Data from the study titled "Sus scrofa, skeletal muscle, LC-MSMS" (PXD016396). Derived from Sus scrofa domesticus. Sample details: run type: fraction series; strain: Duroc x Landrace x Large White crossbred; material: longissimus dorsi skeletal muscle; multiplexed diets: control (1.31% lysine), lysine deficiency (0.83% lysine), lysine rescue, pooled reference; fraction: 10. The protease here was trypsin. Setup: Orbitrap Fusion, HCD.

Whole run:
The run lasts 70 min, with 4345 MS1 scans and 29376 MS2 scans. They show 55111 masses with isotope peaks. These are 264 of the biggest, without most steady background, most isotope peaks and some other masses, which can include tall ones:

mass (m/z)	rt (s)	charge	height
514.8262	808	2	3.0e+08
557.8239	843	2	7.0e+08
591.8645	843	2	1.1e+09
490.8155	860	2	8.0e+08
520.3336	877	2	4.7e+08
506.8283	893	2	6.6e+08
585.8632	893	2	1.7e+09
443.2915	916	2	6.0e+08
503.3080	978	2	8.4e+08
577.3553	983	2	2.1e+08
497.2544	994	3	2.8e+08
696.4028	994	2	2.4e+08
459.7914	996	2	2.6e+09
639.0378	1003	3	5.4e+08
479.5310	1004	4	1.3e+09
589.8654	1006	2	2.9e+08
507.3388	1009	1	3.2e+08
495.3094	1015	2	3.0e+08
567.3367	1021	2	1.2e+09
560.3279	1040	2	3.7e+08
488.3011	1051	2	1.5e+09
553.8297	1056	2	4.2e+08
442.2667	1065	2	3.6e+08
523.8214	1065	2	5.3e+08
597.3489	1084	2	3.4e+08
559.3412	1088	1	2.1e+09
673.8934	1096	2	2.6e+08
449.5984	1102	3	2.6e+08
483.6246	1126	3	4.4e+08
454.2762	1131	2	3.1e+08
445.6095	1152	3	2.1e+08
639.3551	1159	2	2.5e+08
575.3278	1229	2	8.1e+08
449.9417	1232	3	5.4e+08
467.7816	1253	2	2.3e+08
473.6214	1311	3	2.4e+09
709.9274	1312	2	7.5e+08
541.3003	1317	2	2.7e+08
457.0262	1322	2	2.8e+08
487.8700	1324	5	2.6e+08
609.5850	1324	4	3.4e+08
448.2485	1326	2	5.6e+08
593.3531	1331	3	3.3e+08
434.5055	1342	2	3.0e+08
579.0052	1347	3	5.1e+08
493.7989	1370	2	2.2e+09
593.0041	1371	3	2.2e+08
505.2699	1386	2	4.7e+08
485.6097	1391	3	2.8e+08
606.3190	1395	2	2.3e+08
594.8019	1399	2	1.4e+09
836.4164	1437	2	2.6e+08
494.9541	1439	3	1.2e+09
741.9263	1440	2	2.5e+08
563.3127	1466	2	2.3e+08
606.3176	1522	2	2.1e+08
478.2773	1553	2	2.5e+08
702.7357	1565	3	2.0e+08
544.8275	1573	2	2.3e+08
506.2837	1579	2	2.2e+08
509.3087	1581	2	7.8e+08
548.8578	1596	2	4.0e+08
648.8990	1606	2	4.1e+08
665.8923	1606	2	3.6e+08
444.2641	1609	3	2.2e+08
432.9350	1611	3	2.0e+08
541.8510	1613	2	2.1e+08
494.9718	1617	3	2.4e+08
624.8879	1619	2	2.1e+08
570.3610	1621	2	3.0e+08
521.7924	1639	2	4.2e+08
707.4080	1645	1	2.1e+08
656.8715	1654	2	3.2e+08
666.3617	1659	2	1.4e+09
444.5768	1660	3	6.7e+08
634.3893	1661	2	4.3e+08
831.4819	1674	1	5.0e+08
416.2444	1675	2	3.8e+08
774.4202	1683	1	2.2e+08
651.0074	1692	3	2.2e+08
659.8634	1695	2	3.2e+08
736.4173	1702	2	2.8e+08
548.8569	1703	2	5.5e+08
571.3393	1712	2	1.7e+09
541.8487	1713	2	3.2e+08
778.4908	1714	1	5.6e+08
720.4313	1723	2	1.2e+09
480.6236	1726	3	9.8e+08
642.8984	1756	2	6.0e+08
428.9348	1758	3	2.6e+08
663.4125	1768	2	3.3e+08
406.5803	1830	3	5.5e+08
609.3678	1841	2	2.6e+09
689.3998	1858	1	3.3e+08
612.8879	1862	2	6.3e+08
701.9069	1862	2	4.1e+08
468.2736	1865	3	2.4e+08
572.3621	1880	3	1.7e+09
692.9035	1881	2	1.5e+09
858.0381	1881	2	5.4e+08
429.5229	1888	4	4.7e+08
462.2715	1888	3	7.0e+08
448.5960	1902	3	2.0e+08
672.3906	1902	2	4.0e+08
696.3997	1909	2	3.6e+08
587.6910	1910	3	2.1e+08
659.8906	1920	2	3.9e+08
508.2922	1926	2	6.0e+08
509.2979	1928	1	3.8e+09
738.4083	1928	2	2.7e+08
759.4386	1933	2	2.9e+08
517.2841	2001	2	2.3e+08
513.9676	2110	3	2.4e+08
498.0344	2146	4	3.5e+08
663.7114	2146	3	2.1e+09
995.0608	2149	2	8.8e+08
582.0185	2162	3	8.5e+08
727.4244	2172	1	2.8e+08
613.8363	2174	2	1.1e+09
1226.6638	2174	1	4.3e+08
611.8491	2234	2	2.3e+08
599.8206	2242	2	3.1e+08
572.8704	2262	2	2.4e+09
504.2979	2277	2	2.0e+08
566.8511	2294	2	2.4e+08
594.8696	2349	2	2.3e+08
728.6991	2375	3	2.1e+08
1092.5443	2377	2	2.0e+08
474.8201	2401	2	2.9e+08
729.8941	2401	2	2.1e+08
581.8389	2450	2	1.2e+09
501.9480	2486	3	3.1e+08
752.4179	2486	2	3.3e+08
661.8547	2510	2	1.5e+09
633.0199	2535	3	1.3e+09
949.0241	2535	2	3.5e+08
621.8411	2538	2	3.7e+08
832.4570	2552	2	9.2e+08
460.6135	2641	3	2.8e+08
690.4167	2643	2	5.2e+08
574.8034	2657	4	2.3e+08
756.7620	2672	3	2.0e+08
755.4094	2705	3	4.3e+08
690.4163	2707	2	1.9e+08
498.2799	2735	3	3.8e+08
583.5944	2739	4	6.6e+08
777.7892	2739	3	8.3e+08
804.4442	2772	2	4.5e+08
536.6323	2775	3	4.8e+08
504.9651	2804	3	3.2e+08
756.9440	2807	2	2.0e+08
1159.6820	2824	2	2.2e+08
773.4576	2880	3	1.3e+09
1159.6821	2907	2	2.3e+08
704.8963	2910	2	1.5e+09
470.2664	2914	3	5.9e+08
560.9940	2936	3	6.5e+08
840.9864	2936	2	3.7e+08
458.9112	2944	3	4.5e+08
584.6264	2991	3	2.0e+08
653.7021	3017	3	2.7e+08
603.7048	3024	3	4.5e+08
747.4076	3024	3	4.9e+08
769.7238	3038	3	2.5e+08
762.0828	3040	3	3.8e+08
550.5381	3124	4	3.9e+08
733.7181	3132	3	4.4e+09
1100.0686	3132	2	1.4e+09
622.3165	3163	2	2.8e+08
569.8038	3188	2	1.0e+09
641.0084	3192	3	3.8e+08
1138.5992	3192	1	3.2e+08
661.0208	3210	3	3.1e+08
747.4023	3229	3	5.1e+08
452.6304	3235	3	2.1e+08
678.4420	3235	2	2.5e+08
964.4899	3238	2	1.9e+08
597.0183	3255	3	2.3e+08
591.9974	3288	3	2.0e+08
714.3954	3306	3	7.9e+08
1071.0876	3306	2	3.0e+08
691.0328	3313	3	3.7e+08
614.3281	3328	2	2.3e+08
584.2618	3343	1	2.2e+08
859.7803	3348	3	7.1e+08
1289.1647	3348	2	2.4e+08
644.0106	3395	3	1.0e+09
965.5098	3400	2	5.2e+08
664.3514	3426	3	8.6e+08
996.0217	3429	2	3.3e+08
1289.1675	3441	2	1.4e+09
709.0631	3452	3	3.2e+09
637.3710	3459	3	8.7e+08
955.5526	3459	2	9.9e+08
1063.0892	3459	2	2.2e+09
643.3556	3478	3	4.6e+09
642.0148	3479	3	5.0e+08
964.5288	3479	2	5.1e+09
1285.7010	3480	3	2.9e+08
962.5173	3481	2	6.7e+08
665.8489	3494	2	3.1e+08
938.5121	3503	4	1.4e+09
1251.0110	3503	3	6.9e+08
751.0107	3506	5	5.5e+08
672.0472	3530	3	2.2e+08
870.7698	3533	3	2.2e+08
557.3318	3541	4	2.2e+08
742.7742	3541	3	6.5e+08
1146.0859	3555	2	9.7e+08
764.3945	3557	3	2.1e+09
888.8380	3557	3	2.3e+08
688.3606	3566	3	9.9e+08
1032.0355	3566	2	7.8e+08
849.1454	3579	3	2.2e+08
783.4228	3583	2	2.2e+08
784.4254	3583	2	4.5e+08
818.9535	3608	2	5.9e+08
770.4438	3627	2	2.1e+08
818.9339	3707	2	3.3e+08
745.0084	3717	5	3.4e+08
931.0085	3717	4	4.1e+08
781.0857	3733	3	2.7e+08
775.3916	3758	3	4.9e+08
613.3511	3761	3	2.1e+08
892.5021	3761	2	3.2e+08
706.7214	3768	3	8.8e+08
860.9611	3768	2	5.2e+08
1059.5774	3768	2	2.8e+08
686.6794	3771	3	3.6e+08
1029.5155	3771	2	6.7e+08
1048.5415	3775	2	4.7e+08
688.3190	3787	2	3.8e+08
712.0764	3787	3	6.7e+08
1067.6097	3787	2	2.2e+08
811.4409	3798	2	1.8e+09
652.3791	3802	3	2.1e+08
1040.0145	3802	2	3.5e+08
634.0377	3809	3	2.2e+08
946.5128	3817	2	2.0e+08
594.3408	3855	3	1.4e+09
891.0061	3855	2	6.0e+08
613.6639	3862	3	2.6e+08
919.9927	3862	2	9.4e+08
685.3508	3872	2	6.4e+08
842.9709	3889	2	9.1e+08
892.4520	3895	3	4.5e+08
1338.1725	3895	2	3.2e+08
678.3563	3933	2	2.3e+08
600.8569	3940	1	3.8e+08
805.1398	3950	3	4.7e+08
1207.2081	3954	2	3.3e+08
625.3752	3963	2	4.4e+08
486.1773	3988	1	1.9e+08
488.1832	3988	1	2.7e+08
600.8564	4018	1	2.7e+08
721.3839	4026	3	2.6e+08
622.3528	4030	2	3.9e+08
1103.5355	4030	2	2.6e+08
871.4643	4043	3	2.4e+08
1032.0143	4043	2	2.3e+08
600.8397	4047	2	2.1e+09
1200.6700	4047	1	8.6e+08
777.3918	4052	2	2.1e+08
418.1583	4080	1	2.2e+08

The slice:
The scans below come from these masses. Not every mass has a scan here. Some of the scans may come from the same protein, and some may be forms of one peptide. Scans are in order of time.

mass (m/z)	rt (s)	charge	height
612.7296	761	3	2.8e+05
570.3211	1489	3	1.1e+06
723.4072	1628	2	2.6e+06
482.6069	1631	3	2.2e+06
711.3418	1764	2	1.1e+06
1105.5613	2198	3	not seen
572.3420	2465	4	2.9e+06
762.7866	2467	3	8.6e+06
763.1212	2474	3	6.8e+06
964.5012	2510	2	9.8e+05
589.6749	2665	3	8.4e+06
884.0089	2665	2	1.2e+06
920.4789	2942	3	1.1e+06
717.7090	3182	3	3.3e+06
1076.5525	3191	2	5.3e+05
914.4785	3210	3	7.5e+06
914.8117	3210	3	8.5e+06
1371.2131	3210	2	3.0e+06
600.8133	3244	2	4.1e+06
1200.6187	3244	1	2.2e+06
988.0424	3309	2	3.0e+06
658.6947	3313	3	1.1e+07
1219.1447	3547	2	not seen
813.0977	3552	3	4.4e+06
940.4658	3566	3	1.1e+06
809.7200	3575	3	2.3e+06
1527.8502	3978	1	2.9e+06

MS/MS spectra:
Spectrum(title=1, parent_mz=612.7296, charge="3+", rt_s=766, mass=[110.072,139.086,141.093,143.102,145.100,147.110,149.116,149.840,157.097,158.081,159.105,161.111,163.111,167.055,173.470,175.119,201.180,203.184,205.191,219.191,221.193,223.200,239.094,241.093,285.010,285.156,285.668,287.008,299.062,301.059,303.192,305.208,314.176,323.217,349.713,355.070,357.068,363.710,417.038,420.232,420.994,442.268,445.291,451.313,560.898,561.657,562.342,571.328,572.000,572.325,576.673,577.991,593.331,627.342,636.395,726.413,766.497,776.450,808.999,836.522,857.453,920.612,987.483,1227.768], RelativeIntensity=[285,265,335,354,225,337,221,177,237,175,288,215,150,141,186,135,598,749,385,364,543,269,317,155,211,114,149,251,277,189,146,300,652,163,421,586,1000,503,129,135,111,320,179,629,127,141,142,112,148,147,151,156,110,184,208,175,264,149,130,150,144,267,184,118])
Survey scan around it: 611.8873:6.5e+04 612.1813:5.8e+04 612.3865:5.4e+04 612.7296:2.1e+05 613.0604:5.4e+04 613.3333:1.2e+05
Interpreted peaks:
451.313 y1
442.268 b1
285.668 b2++
627.342 b3
314.176 b3++
726.413 b4
363.710 b4++
110.072 immonium H
305.208 cleaved tag
Candidate peptides:
1) (itraq8)-HQGVRK(itraq8)AK(itraq8) (35%)
2) something unlisted (65%)

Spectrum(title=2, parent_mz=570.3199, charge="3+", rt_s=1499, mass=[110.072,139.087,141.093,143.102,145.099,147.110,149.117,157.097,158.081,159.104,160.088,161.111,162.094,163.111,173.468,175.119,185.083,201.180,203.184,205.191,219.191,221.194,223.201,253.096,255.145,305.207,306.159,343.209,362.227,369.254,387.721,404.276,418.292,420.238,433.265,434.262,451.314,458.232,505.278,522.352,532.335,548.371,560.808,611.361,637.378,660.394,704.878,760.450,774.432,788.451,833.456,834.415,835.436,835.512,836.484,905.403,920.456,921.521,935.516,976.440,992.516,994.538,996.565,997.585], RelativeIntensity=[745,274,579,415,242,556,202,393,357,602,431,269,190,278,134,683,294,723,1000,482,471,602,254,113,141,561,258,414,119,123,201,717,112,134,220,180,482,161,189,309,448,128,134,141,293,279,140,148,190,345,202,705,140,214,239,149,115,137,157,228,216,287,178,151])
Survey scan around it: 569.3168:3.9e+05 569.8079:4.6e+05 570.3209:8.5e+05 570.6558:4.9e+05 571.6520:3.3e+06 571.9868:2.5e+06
Interpreted peaks:
451.314 y1
522.352 y2
637.378 y3
774.432 y4
387.721 y4++
404.276 b1
532.335 b2
660.394 b3
788.451 b4
935.516 b5
110.072 immonium H
Candidate peptides:
1) (itraq8)-VQQQFHDAK(itraq8) (99%)

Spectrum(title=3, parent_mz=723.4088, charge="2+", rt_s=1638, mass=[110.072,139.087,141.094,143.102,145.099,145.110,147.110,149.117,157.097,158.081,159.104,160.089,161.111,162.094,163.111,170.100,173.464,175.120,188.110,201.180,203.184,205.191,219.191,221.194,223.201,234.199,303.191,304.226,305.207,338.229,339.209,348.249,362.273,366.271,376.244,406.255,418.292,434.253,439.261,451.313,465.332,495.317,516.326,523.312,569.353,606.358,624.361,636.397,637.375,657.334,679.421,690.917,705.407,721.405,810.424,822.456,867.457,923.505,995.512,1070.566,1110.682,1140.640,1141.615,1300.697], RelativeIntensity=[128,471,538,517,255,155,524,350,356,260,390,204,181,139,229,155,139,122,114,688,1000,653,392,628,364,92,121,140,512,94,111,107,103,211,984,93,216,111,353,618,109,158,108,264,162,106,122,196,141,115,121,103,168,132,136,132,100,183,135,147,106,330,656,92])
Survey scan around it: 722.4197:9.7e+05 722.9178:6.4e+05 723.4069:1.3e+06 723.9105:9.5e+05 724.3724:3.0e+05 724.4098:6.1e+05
Interpreted peaks:
451.313 y1
636.397 y3
822.456 y5
923.505 y6
1070.566 y7
376.244 b1
523.312 b2
624.361 b3
810.424 b5
867.457 b6
995.512 b7
606.358 b3-H2O
348.249 a1
495.317 a2
Candidate peptides:
1) (itraq8)-AFTGEGQK(itraq8) (99%)

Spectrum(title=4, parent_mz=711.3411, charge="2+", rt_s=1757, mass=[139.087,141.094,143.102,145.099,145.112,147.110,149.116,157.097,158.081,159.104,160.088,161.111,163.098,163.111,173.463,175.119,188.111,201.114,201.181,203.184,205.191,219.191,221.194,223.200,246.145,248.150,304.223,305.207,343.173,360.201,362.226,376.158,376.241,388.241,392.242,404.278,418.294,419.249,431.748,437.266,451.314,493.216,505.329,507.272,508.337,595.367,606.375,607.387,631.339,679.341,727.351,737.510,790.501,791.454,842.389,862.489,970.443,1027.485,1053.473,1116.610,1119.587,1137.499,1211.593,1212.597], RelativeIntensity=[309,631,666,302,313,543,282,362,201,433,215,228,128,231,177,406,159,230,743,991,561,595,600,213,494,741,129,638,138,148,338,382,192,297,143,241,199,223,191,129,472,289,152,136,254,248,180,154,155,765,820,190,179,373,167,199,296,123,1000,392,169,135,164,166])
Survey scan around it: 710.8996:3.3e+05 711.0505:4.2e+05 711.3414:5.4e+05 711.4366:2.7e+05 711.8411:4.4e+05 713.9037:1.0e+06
Interpreted peaks:
175.119 y1
360.201 y4
507.272 y5
727.351 y7
842.389 y8
970.443 y9
343.173 y4-NH3
631.339 b3-CH4SO
Candidate peptides:
1) (itraq8)-M(ox)QDGYFGGAR (90%)

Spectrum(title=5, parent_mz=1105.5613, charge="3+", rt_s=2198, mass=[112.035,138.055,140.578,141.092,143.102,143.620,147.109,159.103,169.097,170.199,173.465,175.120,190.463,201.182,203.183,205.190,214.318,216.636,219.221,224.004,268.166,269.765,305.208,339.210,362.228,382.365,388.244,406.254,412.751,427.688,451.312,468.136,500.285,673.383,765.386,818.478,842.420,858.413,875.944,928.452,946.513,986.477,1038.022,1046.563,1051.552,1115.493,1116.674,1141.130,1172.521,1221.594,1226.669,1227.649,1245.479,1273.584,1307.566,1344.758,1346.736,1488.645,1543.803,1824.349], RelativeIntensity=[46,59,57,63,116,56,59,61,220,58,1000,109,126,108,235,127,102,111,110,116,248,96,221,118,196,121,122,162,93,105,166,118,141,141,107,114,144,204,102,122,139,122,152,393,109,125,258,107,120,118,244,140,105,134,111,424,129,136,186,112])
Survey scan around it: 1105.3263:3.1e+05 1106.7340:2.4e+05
Interpreted peaks: -
Candidate peptides: unidentified

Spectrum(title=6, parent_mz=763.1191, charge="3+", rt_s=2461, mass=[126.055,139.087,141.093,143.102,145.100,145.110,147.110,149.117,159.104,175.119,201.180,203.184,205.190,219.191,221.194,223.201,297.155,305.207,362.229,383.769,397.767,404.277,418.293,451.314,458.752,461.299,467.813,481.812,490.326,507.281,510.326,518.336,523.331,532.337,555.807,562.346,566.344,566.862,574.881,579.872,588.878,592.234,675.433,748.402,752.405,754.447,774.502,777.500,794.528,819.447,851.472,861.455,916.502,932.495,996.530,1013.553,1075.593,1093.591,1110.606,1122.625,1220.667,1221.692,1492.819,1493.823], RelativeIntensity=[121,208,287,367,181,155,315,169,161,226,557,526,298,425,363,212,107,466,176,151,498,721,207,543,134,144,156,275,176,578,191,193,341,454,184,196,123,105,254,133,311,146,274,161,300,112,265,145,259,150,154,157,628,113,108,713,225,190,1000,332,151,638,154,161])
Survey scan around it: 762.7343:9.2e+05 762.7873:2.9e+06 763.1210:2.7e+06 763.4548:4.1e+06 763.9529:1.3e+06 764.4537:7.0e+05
Interpreted peaks:
175.119 y1
748.402 y6
819.447 y7
916.502 y8
458.752 y8++
1013.553 y9
507.281 y9++
1110.606 y10
555.807 y10++
1492.819 y14
362.229 b1
794.528 b2
397.767 b2++
481.812 b4++
532.337 b5++
588.878 b6++
996.530 y9-NH3
1093.591 y10-NH3
777.500 b2-NH3
523.331 b5-H2O++
579.872 b6-H2O++
297.155 int. PAQ
1493.823 y14 iso1
Candidate peptides:
1) (itraq8)-GK(itraq8)PATLPPPAQVQAFR with an M+1 precursor (99%)

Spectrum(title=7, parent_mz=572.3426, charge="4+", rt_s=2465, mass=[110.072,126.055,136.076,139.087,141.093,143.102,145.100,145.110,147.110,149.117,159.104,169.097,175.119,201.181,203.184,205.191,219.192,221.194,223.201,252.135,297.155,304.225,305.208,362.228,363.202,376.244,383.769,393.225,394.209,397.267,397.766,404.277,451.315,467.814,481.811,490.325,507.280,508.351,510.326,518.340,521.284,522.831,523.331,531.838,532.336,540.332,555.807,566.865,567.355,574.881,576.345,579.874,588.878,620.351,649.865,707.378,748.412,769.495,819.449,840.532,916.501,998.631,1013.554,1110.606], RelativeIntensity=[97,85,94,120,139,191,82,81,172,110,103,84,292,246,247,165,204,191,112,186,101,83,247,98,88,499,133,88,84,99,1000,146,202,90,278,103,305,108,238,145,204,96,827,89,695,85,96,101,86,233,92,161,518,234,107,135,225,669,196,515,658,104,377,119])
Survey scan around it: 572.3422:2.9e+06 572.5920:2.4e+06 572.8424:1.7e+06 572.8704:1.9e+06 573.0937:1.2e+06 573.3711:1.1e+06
Interpreted peaks:
175.119 y1
393.225 y3
521.284 y4
620.351 y5
748.412 y6
819.449 y7
916.501 y8
1013.554 y9
507.280 y9++
1110.606 y10
555.807 y10++
397.766 b2++
481.811 b4++
532.336 b5++
588.878 b6++
523.331 b5-H2O++
579.874 b6-H2O++
169.097 int. PA
297.155 int. PAQ
363.202 int. PPPA
394.209 int. PPAQ
Candidate peptides:
1) (itraq8)-GK(itraq8)PATLPPPAQVQAFR (99%)

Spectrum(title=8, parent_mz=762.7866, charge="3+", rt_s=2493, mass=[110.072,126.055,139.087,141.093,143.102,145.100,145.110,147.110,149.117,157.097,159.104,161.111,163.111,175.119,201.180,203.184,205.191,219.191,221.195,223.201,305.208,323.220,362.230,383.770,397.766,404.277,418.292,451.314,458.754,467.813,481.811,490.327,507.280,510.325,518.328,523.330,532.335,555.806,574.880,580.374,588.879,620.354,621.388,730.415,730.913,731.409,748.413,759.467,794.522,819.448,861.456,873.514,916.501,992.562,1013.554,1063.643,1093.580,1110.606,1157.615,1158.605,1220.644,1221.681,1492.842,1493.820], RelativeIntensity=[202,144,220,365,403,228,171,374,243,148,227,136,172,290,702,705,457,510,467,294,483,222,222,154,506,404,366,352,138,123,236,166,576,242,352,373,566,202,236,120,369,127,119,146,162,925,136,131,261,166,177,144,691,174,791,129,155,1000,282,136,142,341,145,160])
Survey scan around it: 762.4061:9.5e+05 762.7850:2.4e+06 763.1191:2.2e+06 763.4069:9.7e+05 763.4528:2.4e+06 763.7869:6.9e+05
The same neutral mass as scan 7, in a different charge state and at about the same time. Shared peaks include scan 7's y5, y6, y7, y8, y9, y9++, y10 and y10++.
Interpreted peaks:
175.119 y1
620.354 y5
748.413 y6
819.448 y7
916.501 y8
458.754 y8++
1013.554 y9
507.280 y9++
1110.606 y10
555.806 y10++
1492.842 y14
362.230 b1
794.522 b2
397.766 b2++
481.811 b4++
532.335 b5++
588.879 b6++
1093.580 y10-NH3
523.330 b5-H2O++
580.374 b6-NH3++
Candidate peptides:
1) (itraq8)-GK(itraq8)PATLPPPAQVQAFR (99%)

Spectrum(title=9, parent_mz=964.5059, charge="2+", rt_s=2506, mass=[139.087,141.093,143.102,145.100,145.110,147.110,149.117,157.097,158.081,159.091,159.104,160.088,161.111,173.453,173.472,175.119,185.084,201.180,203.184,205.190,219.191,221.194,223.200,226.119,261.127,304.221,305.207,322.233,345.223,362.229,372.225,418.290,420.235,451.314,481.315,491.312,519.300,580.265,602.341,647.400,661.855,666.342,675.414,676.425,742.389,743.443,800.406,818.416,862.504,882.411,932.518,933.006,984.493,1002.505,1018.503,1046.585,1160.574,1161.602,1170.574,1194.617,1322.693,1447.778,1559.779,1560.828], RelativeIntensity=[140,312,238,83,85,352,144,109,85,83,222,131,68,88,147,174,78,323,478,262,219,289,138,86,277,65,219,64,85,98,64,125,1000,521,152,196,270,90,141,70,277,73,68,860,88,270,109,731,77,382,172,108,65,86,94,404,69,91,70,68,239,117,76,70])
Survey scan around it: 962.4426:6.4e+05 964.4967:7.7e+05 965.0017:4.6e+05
Interpreted peaks:
451.314 y1
676.425 y3
862.504 y4
1046.585 y6
1161.602 y7
420.235 b1
519.300 b2
666.342 b3
882.411 b5
932.518 y5-NH3
602.341 b3-CH4SO
818.416 b5-CH4SO
491.312 a2
159.091 immonium W
Candidate peptides:
1) (itraq8)-DVM(ox)TDPSWPQK(itraq8) (99%)

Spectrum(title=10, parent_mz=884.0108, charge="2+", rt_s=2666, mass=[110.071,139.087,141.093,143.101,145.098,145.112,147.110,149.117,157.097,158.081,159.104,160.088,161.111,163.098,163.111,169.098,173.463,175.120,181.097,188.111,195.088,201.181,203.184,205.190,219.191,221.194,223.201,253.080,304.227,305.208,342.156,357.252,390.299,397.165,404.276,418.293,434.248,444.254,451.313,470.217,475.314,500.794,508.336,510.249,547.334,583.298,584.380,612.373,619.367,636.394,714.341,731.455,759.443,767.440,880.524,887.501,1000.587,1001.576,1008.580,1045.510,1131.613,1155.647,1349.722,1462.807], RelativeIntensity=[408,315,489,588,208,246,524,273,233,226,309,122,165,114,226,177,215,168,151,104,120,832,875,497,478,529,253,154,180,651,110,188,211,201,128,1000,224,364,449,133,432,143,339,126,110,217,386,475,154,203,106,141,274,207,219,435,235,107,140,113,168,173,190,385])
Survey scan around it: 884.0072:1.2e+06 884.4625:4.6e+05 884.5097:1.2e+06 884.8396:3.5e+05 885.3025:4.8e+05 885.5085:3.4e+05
Interpreted peaks:
451.313 y1
508.336 y2
636.394 y3
767.440 y4
880.524 y5
1008.580 y6
1155.647 y7
1349.722 y9
418.293 b1
475.314 b2
612.373 b3
759.443 b4
887.501 b5
444.254 b5++
1000.587 b6
500.794 b6++
1131.613 b7
619.367 y3-NH3
390.299 a1
584.380 a3
342.156 int. GHF
110.071 immonium H
Candidate peptides:
1) (itraq8)-IGHFQLMQGK(itraq8) (99%)

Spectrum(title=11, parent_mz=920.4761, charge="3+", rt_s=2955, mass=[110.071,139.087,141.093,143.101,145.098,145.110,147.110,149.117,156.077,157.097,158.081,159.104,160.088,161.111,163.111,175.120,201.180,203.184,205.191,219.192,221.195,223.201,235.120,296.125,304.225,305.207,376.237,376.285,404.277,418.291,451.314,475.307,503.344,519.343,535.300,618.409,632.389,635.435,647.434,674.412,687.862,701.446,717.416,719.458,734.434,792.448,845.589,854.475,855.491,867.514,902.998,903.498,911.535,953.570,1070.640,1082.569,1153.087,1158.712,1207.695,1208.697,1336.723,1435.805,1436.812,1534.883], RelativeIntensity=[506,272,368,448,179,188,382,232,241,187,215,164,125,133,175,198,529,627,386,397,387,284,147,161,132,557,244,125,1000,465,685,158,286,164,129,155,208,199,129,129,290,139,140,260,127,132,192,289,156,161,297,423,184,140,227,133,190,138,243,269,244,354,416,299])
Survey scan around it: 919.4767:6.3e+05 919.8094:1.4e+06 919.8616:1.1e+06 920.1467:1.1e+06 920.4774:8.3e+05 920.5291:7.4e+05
Interpreted peaks:
451.314 y1
635.435 y3
845.589 y5
1158.712 y8
717.416 b4
618.409 y3-NH3
Candidate peptides:
1) (itraq8)-AVNQYGM(ox)SDPSEPSEPIALK(itraq8) with an M+2 precursor (40%)
2) something unlisted (60%)

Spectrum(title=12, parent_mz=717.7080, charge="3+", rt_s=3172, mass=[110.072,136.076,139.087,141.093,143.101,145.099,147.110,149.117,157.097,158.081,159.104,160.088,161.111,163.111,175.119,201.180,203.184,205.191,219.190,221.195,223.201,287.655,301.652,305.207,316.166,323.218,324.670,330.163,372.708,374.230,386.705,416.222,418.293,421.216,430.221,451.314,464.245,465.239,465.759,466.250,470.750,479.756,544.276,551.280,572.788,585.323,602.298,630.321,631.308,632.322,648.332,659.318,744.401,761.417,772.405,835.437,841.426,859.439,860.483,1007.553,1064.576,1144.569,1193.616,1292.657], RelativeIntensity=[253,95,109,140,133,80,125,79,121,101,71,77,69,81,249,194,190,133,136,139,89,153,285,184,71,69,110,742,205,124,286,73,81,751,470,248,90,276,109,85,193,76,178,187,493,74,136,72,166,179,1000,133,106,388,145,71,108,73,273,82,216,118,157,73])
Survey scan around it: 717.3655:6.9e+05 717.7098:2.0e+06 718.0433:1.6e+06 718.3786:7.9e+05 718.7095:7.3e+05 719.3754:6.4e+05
Interpreted peaks:
175.119 y1
464.245 y4
551.280 y5
648.332 y6
324.670 y6++
761.417 y7
860.483 y8
1007.553 y9
1064.576 y10
1193.616 y11
465.239 b1
602.298 b2
301.652 b2++
659.318 b3
330.163 b3++
772.405 b4
386.705 b4++
859.439 b5
430.221 b5++
479.756 b6++
544.276 b7++
1144.569 b8
572.788 b8++
630.321 y6-H2O
631.308 y6-NH3
744.401 y7-NH3
841.426 b5-H2O
421.216 b5-H2O++
470.750 b6-H2O++
835.437 b13-H2O++
110.072 immonium H
Candidate peptides:
1) (itraq8)-C(cam)HGLSVEGFVLPSSTTR (99%)

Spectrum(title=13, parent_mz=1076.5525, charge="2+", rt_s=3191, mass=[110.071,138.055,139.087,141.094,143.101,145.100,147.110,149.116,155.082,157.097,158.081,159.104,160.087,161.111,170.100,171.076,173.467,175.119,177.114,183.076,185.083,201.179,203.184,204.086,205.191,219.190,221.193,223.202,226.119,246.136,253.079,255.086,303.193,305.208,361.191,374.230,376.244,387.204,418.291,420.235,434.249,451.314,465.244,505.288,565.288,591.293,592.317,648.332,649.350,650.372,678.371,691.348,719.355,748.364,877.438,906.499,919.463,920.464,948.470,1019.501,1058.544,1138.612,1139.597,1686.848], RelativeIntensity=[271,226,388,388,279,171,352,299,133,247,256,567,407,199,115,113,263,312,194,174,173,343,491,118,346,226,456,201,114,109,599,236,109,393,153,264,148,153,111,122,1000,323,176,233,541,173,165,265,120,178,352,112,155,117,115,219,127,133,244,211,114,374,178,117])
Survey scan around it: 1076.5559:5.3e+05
Interpreted peaks:
175.119 y1
648.332 y6
1686.848 y16
465.244 b1
110.071 immonium H
Candidate peptides:
1) (itraq8)-C(cam)HGLSVEGFVLPSSTTR with an M+1 precursor (35%)
2) (itraq8)-ASEWAAVC(cam)SEAQRRAR (5%)
3) something unlisted (60%)

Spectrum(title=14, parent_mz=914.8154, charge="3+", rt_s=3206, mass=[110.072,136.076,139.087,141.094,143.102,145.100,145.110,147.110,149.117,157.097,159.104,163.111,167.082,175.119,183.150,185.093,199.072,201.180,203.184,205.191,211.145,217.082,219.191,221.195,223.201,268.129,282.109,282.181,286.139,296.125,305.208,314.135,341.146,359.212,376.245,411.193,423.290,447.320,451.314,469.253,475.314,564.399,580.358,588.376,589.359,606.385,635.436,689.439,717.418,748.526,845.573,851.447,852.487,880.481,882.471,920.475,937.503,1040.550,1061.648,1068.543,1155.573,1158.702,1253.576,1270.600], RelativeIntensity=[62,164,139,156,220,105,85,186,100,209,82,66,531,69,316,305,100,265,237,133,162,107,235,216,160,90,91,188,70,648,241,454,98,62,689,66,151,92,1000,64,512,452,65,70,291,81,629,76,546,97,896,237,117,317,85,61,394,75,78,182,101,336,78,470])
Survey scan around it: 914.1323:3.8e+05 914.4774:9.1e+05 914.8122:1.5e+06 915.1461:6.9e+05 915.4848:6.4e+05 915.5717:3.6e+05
Interpreted peaks:
451.314 y1
564.399 y2
635.436 y3
748.526 y4
845.573 y5
423.290 y5++
1061.648 y7
1158.702 y8
376.245 b1
475.314 b2
589.359 b3
717.418 b4
880.481 b5
937.503 b6
1068.543 b7
1155.573 b8
1270.600 b9
920.475 b6-NH3
1253.576 b9-NH3
447.320 a2
852.487 a5
1040.550 a7
157.097 int. PS-CO
167.082 int. PS-H2O
183.150 int. PI-CO
185.093 int. PS
199.072 int. SE-H2O
211.145 int. PI
217.082 int. SE
282.181 int. PIA
296.125 int. PSE-H2O
314.135 int. PSE
136.076 immonium Y
Candidate peptides:
1) (itraq8)-AVNQYGMSDPSEPSEPIALK(itraq8) with an M+1 precursor (99%)

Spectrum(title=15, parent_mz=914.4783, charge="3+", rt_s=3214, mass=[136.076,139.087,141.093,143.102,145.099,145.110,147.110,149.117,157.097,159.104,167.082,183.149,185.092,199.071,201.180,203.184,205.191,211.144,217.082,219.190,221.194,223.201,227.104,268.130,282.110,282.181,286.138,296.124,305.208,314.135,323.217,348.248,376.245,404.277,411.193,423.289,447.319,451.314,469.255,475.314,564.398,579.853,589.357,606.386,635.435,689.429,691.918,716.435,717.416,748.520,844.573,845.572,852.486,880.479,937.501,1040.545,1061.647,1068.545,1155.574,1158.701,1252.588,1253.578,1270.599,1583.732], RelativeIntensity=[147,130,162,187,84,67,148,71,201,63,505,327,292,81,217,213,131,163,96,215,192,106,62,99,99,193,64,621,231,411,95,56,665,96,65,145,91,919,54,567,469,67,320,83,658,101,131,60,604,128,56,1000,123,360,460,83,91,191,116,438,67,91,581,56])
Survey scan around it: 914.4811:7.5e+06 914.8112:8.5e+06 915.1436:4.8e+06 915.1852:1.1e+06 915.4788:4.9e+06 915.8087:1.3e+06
Interpreted peaks:
451.314 y1
564.398 y2
635.435 y3
748.520 y4
845.572 y5
423.289 y5++
1061.647 y7
1158.701 y8
579.853 y8++
376.245 b1
475.314 b2
589.357 b3
717.416 b4
880.479 b5
937.501 b6
1068.545 b7
1155.574 b8
1270.599 b9
1583.732 b12
1252.588 b9-H2O
1253.578 b9-NH3
348.248 a1
447.319 a2
852.486 a5
1040.545 a7
157.097 int. PS-CO
167.082 int. PS-H2O
183.149 int. PI-CO
185.092 int. PS
199.071 int. SE-H2O
211.144 int. PI
217.082 int. SE
227.104 int. EP
282.181 int. PIA
296.124 int. PSE-H2O
314.135 int. PSE
136.076 immonium Y
Candidate peptides:
1) (itraq8)-AVNQYGMSDPSEPSEPIALK(itraq8) (99%)

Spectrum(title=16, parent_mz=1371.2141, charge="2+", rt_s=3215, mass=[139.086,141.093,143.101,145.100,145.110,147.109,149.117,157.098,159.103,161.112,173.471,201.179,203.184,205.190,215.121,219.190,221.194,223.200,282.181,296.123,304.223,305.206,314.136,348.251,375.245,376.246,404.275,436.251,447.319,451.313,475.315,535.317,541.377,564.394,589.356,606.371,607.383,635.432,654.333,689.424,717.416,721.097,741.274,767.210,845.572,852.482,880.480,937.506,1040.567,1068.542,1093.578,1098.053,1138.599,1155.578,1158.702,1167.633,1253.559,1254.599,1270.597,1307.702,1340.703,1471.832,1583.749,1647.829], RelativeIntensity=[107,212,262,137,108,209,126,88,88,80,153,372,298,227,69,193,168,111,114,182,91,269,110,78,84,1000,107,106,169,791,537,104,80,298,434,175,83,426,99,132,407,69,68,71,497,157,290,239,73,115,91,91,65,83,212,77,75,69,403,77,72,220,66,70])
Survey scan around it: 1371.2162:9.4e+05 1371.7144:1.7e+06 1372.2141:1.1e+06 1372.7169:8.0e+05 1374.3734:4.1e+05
Same neutral mass as scan 15, at another charge and at about the same time. The peaks in common include scan 15's b8, b9, b12, y1, y2, y3, y5 and y8.
Interpreted peaks:
451.313 y1
564.394 y2
635.432 y3
845.572 y5
1158.702 y8
1471.832 y11
376.246 b1
475.315 b2
589.356 b3
717.416 b4
880.480 b5
937.506 b6
1068.542 b7
1155.578 b8
1270.597 b9
1583.749 b12
1253.559 b9-NH3
348.251 a1
447.319 a2
689.424 a4
852.482 a5
282.181 int. PIA
296.123 int. PSE-H2O
314.136 int. PSE
Candidate peptides:
1) (itraq8)-AVNQYGMSDPSEPSEPIALK(itraq8) (99%)

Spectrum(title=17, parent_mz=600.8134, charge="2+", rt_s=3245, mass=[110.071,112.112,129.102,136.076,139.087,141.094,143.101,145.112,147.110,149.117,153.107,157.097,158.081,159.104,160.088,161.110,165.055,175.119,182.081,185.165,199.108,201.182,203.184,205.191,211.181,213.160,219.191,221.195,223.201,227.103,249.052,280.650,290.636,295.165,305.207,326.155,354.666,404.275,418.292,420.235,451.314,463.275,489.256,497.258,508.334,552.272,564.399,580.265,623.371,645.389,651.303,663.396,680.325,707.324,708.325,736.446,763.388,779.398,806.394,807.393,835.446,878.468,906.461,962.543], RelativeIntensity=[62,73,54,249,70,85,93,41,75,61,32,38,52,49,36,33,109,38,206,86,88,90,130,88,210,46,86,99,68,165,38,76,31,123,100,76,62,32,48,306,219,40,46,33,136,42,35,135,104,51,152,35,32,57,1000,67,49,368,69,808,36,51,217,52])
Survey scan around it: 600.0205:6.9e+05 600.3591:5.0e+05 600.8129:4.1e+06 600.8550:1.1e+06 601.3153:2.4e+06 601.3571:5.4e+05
Interpreted peaks:
182.081 y1
295.165 y2
420.235 b1
580.265 b2
651.303 b3
708.325 b4
807.393 b5
906.461 b6
552.272 a2
680.325 a4
779.398 a5
878.468 a6
129.102 int. GV-CO
157.097 int. GV
185.165 int. VL-CO
213.160 int. VL
136.076 immonium Y
Candidate peptides:
1) (itraq8)-DC(cam)AGVVLY (99%)

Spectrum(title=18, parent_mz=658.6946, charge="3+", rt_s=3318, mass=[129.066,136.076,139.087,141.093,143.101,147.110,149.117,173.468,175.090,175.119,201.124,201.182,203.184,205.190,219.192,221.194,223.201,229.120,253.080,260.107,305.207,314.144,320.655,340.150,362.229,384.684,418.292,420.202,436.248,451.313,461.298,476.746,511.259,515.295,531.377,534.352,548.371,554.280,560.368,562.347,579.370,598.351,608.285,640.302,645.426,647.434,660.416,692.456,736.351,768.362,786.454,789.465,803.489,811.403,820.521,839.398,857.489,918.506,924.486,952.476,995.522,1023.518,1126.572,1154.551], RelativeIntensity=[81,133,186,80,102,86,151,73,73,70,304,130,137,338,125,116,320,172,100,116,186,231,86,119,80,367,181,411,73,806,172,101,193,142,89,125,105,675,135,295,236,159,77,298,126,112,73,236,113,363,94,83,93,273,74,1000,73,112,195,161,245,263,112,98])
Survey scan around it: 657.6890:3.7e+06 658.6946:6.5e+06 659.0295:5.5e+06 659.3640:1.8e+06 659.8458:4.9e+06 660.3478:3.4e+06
Interpreted peaks:
175.119 y1
515.295 y5
786.454 y8
857.489 y9
418.292 b1
531.377 b2
660.416 b3
789.465 b4
918.506 b5
Candidate peptides:
1) (itraq8)-LIEEEAQASAIPVGSR (90%)

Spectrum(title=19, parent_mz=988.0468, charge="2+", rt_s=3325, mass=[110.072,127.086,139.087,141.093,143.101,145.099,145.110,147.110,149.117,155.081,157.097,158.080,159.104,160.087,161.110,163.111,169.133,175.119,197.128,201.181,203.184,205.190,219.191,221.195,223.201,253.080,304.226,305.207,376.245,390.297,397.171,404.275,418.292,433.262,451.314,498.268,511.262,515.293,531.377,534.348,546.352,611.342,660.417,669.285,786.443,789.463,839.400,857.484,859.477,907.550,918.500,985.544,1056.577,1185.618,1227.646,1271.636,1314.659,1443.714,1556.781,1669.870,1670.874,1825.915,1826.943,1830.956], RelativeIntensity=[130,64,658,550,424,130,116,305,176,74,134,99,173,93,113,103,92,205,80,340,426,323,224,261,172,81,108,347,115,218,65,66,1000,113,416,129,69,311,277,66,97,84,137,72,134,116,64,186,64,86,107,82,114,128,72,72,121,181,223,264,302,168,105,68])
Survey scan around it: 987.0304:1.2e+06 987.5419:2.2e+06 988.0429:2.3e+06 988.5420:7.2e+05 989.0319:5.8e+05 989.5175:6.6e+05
Interpreted peaks:
175.119 y1
515.293 y5
786.443 y8
857.484 y9
985.544 y10
1056.577 y11
1185.618 y12
1314.659 y13
1443.714 y14
1556.781 y15
418.292 b1
531.377 b2
660.417 b3
789.463 b4
918.500 b5
498.268 y5-NH3
611.342 y6-NH3
390.297 a1
Candidate peptides:
1) (itraq8)-LIEEEAQASAIPVGSR with an M+1 precursor (99%)

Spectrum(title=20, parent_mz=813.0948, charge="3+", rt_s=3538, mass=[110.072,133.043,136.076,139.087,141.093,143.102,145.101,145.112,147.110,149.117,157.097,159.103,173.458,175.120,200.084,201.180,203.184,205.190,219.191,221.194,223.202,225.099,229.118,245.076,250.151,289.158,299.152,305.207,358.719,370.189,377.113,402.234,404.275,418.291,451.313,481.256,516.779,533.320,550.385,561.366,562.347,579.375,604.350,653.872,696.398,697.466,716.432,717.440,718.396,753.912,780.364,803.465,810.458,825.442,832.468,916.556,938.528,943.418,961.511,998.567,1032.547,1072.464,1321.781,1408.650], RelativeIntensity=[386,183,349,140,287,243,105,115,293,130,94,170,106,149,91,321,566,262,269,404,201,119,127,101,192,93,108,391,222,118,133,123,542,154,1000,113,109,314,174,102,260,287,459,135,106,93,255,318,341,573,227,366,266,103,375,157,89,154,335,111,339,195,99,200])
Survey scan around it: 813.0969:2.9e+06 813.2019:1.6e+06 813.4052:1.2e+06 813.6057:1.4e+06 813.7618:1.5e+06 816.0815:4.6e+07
Interpreted peaks:
451.313 y1
579.375 y2
716.432 y3
358.719 y3++
803.465 y4
402.234 y4++
916.556 y5
404.275 b1
533.320 b2
604.350 b3
717.440 b4
832.468 b5
961.511 b6
1032.547 b7
1408.650 b10
561.366 y2-H2O
562.347 y2-NH3
377.113 int. C(cam)TD
110.072 immonium H
133.043 immonium C(cam)
Candidate peptides:
1) (itraq8)-VEALDEAC(cam)TDLLSHQK(itraq8) (99%)
Probable co-eluting peptide: (itraq8)-SDSGEYELSVQIENMK(itraq8) (3+, m/z 813.09): y3 696.398, b5 780.364, y4 825.442, y5 938.528, b7 1072.464

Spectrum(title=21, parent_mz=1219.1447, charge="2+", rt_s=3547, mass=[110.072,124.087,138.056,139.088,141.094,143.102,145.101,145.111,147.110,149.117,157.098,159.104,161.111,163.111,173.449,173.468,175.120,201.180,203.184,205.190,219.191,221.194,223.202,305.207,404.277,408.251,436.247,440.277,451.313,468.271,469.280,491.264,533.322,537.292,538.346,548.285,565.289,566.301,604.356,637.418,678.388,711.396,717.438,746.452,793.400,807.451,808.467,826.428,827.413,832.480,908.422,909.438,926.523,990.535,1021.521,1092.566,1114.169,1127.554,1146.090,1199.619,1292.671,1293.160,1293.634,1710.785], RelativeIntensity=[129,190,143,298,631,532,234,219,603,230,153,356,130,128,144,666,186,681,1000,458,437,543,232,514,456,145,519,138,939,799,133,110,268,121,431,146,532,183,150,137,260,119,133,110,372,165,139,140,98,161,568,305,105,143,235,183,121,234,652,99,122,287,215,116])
The same neutral mass as scan 20, in a different charge state and at about the same time. Shared peaks include scan 20's b1, b2, b3, b4, b5 and y1.
Interpreted peaks:
451.313 y1
404.277 b1
533.322 b2
604.356 b3
717.438 b4
832.480 b5
1293.634 b9
110.072 immonium H
Candidate peptides:
1) (itraq8)-VEALDEAC(cam)TDLLSHQK(itraq8) (90%)

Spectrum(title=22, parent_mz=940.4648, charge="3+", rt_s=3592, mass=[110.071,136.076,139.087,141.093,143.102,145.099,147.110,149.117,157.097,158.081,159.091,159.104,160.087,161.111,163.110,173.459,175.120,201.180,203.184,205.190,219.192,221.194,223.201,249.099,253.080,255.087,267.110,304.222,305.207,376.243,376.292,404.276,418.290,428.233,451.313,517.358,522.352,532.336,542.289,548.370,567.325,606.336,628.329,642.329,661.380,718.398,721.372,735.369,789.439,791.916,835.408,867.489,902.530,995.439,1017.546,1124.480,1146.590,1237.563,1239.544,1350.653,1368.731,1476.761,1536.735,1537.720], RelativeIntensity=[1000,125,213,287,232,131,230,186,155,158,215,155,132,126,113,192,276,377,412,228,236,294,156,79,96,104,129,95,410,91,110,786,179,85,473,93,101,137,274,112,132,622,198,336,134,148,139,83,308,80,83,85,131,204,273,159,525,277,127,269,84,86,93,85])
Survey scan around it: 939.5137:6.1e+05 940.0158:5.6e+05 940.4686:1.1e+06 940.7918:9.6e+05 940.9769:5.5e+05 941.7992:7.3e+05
Interpreted peaks:
175.120 y1
606.336 y5
721.372 y6
835.408 y7
995.439 y8
1124.480 y9
1237.563 y10
1350.653 y11
1536.735 y12
404.276 b1
532.336 b2
661.380 b3
718.398 b4
789.439 b5
902.530 b6
1017.546 b7
1146.590 b8
642.329 b9++
735.369 b10++
791.916 b11++
376.292 a1
157.097 int. GV
249.099 int. EH-H2O
267.110 int. EH
110.071 immonium H
159.091 immonium W
Candidate peptides:
1) (itraq8)-VQEGAIDEHWIIEC(cam)NDGVFQR (99%)

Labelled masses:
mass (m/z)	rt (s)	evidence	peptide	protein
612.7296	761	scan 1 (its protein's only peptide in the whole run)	(itraq8)-HQGVRK(itraq8)AK(itraq8) (only a guess)	PRKAA1, if the peptide is right (rests on one peptide)
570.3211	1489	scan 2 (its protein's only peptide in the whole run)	(itraq8)-VQQQFHDAK(itraq8)	TARS1 (rests on one peptide)
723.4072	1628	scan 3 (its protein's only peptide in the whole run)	(itraq8)-AFTGEGQK(itraq8)	NSFL1C (rests on one peptide)
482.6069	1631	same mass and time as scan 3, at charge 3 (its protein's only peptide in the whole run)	(itraq8)-AFTGEGQK(itraq8)	NSFL1C (rests on one peptide)
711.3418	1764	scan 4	(itraq8)-M(ox)QDGYFGGAR	PHKA1
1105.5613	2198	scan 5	unlabelled	-
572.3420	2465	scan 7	(itraq8)-GK(itraq8)PATLPPPAQVQAFR	MYOM3
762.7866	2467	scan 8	(itraq8)-GK(itraq8)PATLPPPAQVQAFR	MYOM3
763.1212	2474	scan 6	(itraq8)-GK(itraq8)PATLPPPAQVQAFR with an M+1 precursor	MYOM3
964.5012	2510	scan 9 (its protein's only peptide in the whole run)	(itraq8)-DVM(ox)TDPSWPQK(itraq8)	Collagen alpha-1(XV) chain (A0A480QLU3) (rests on one peptide)
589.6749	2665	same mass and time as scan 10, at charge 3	(itraq8)-IGHFQLMQGK(itraq8)	KNSTRN
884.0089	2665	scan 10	(itraq8)-IGHFQLMQGK(itraq8)	KNSTRN
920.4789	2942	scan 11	(itraq8)-AVNQYGM(ox)SDPSEPSEPIALK(itraq8) with an M+2 precursor (only a guess)	MYOM3, if the peptide is right
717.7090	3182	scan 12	(itraq8)-C(cam)HGLSVEGFVLPSSTTR	PHKA1
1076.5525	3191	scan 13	(itraq8)-C(cam)HGLSVEGFVLPSSTTR with an M+1 precursor (only a guess)	PHKA1, if the peptide is right
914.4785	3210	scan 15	(itraq8)-AVNQYGMSDPSEPSEPIALK(itraq8)	MYOM3
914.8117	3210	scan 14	(itraq8)-AVNQYGMSDPSEPSEPIALK(itraq8) with an M+1 precursor	MYOM3
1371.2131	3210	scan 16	(itraq8)-AVNQYGMSDPSEPSEPIALK(itraq8)	MYOM3
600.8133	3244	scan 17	(itraq8)-DC(cam)AGVVLY	KNSTRN
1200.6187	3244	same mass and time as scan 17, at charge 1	(itraq8)-DC(cam)AGVVLY	KNSTRN
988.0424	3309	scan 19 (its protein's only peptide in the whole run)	(itraq8)-LIEEEAQASAIPVGSR with an M+1 precursor	TBCB (rests on one peptide)
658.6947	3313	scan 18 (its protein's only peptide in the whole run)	(itraq8)-LIEEEAQASAIPVGSR	TBCB (rests on one peptide)
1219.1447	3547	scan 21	(itraq8)-VEALDEAC(cam)TDLLSHQK(itraq8)	PHKA1
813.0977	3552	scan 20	(itraq8)-VEALDEAC(cam)TDLLSHQK(itraq8)	PHKA1
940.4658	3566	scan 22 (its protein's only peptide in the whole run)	(itraq8)-VQEGAIDEHWIIEC(cam)NDGVFQR	GAMT (rests on one peptide)
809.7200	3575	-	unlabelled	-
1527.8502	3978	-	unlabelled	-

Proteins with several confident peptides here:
- Scans 4, 12, 20 and 21: 3 peptides of Phosphorylase b kinase regulatory subunit (PHKA1, F1RPM0). These scans cover residues 589-598, 837-852 and 1086-1102 of its 1227 residues. Scan 13 may belong here too.
- Scans 6, 7, 8, 14, 15 and 16: 2 peptides of Myomesin-3 (MYOM3, A0A4X1VZ22). These scans cover residues 736-771 of its 1523 residues. Scan 11 may belong here too.
- Scans 10 and 17: 2 peptides of Isovaleryl-CoA dehydrogenase, mitochondrial (KNSTRN, A0A8D1RIZ9). These scans cover residues 461-470 and 501-508 of its 568 residues.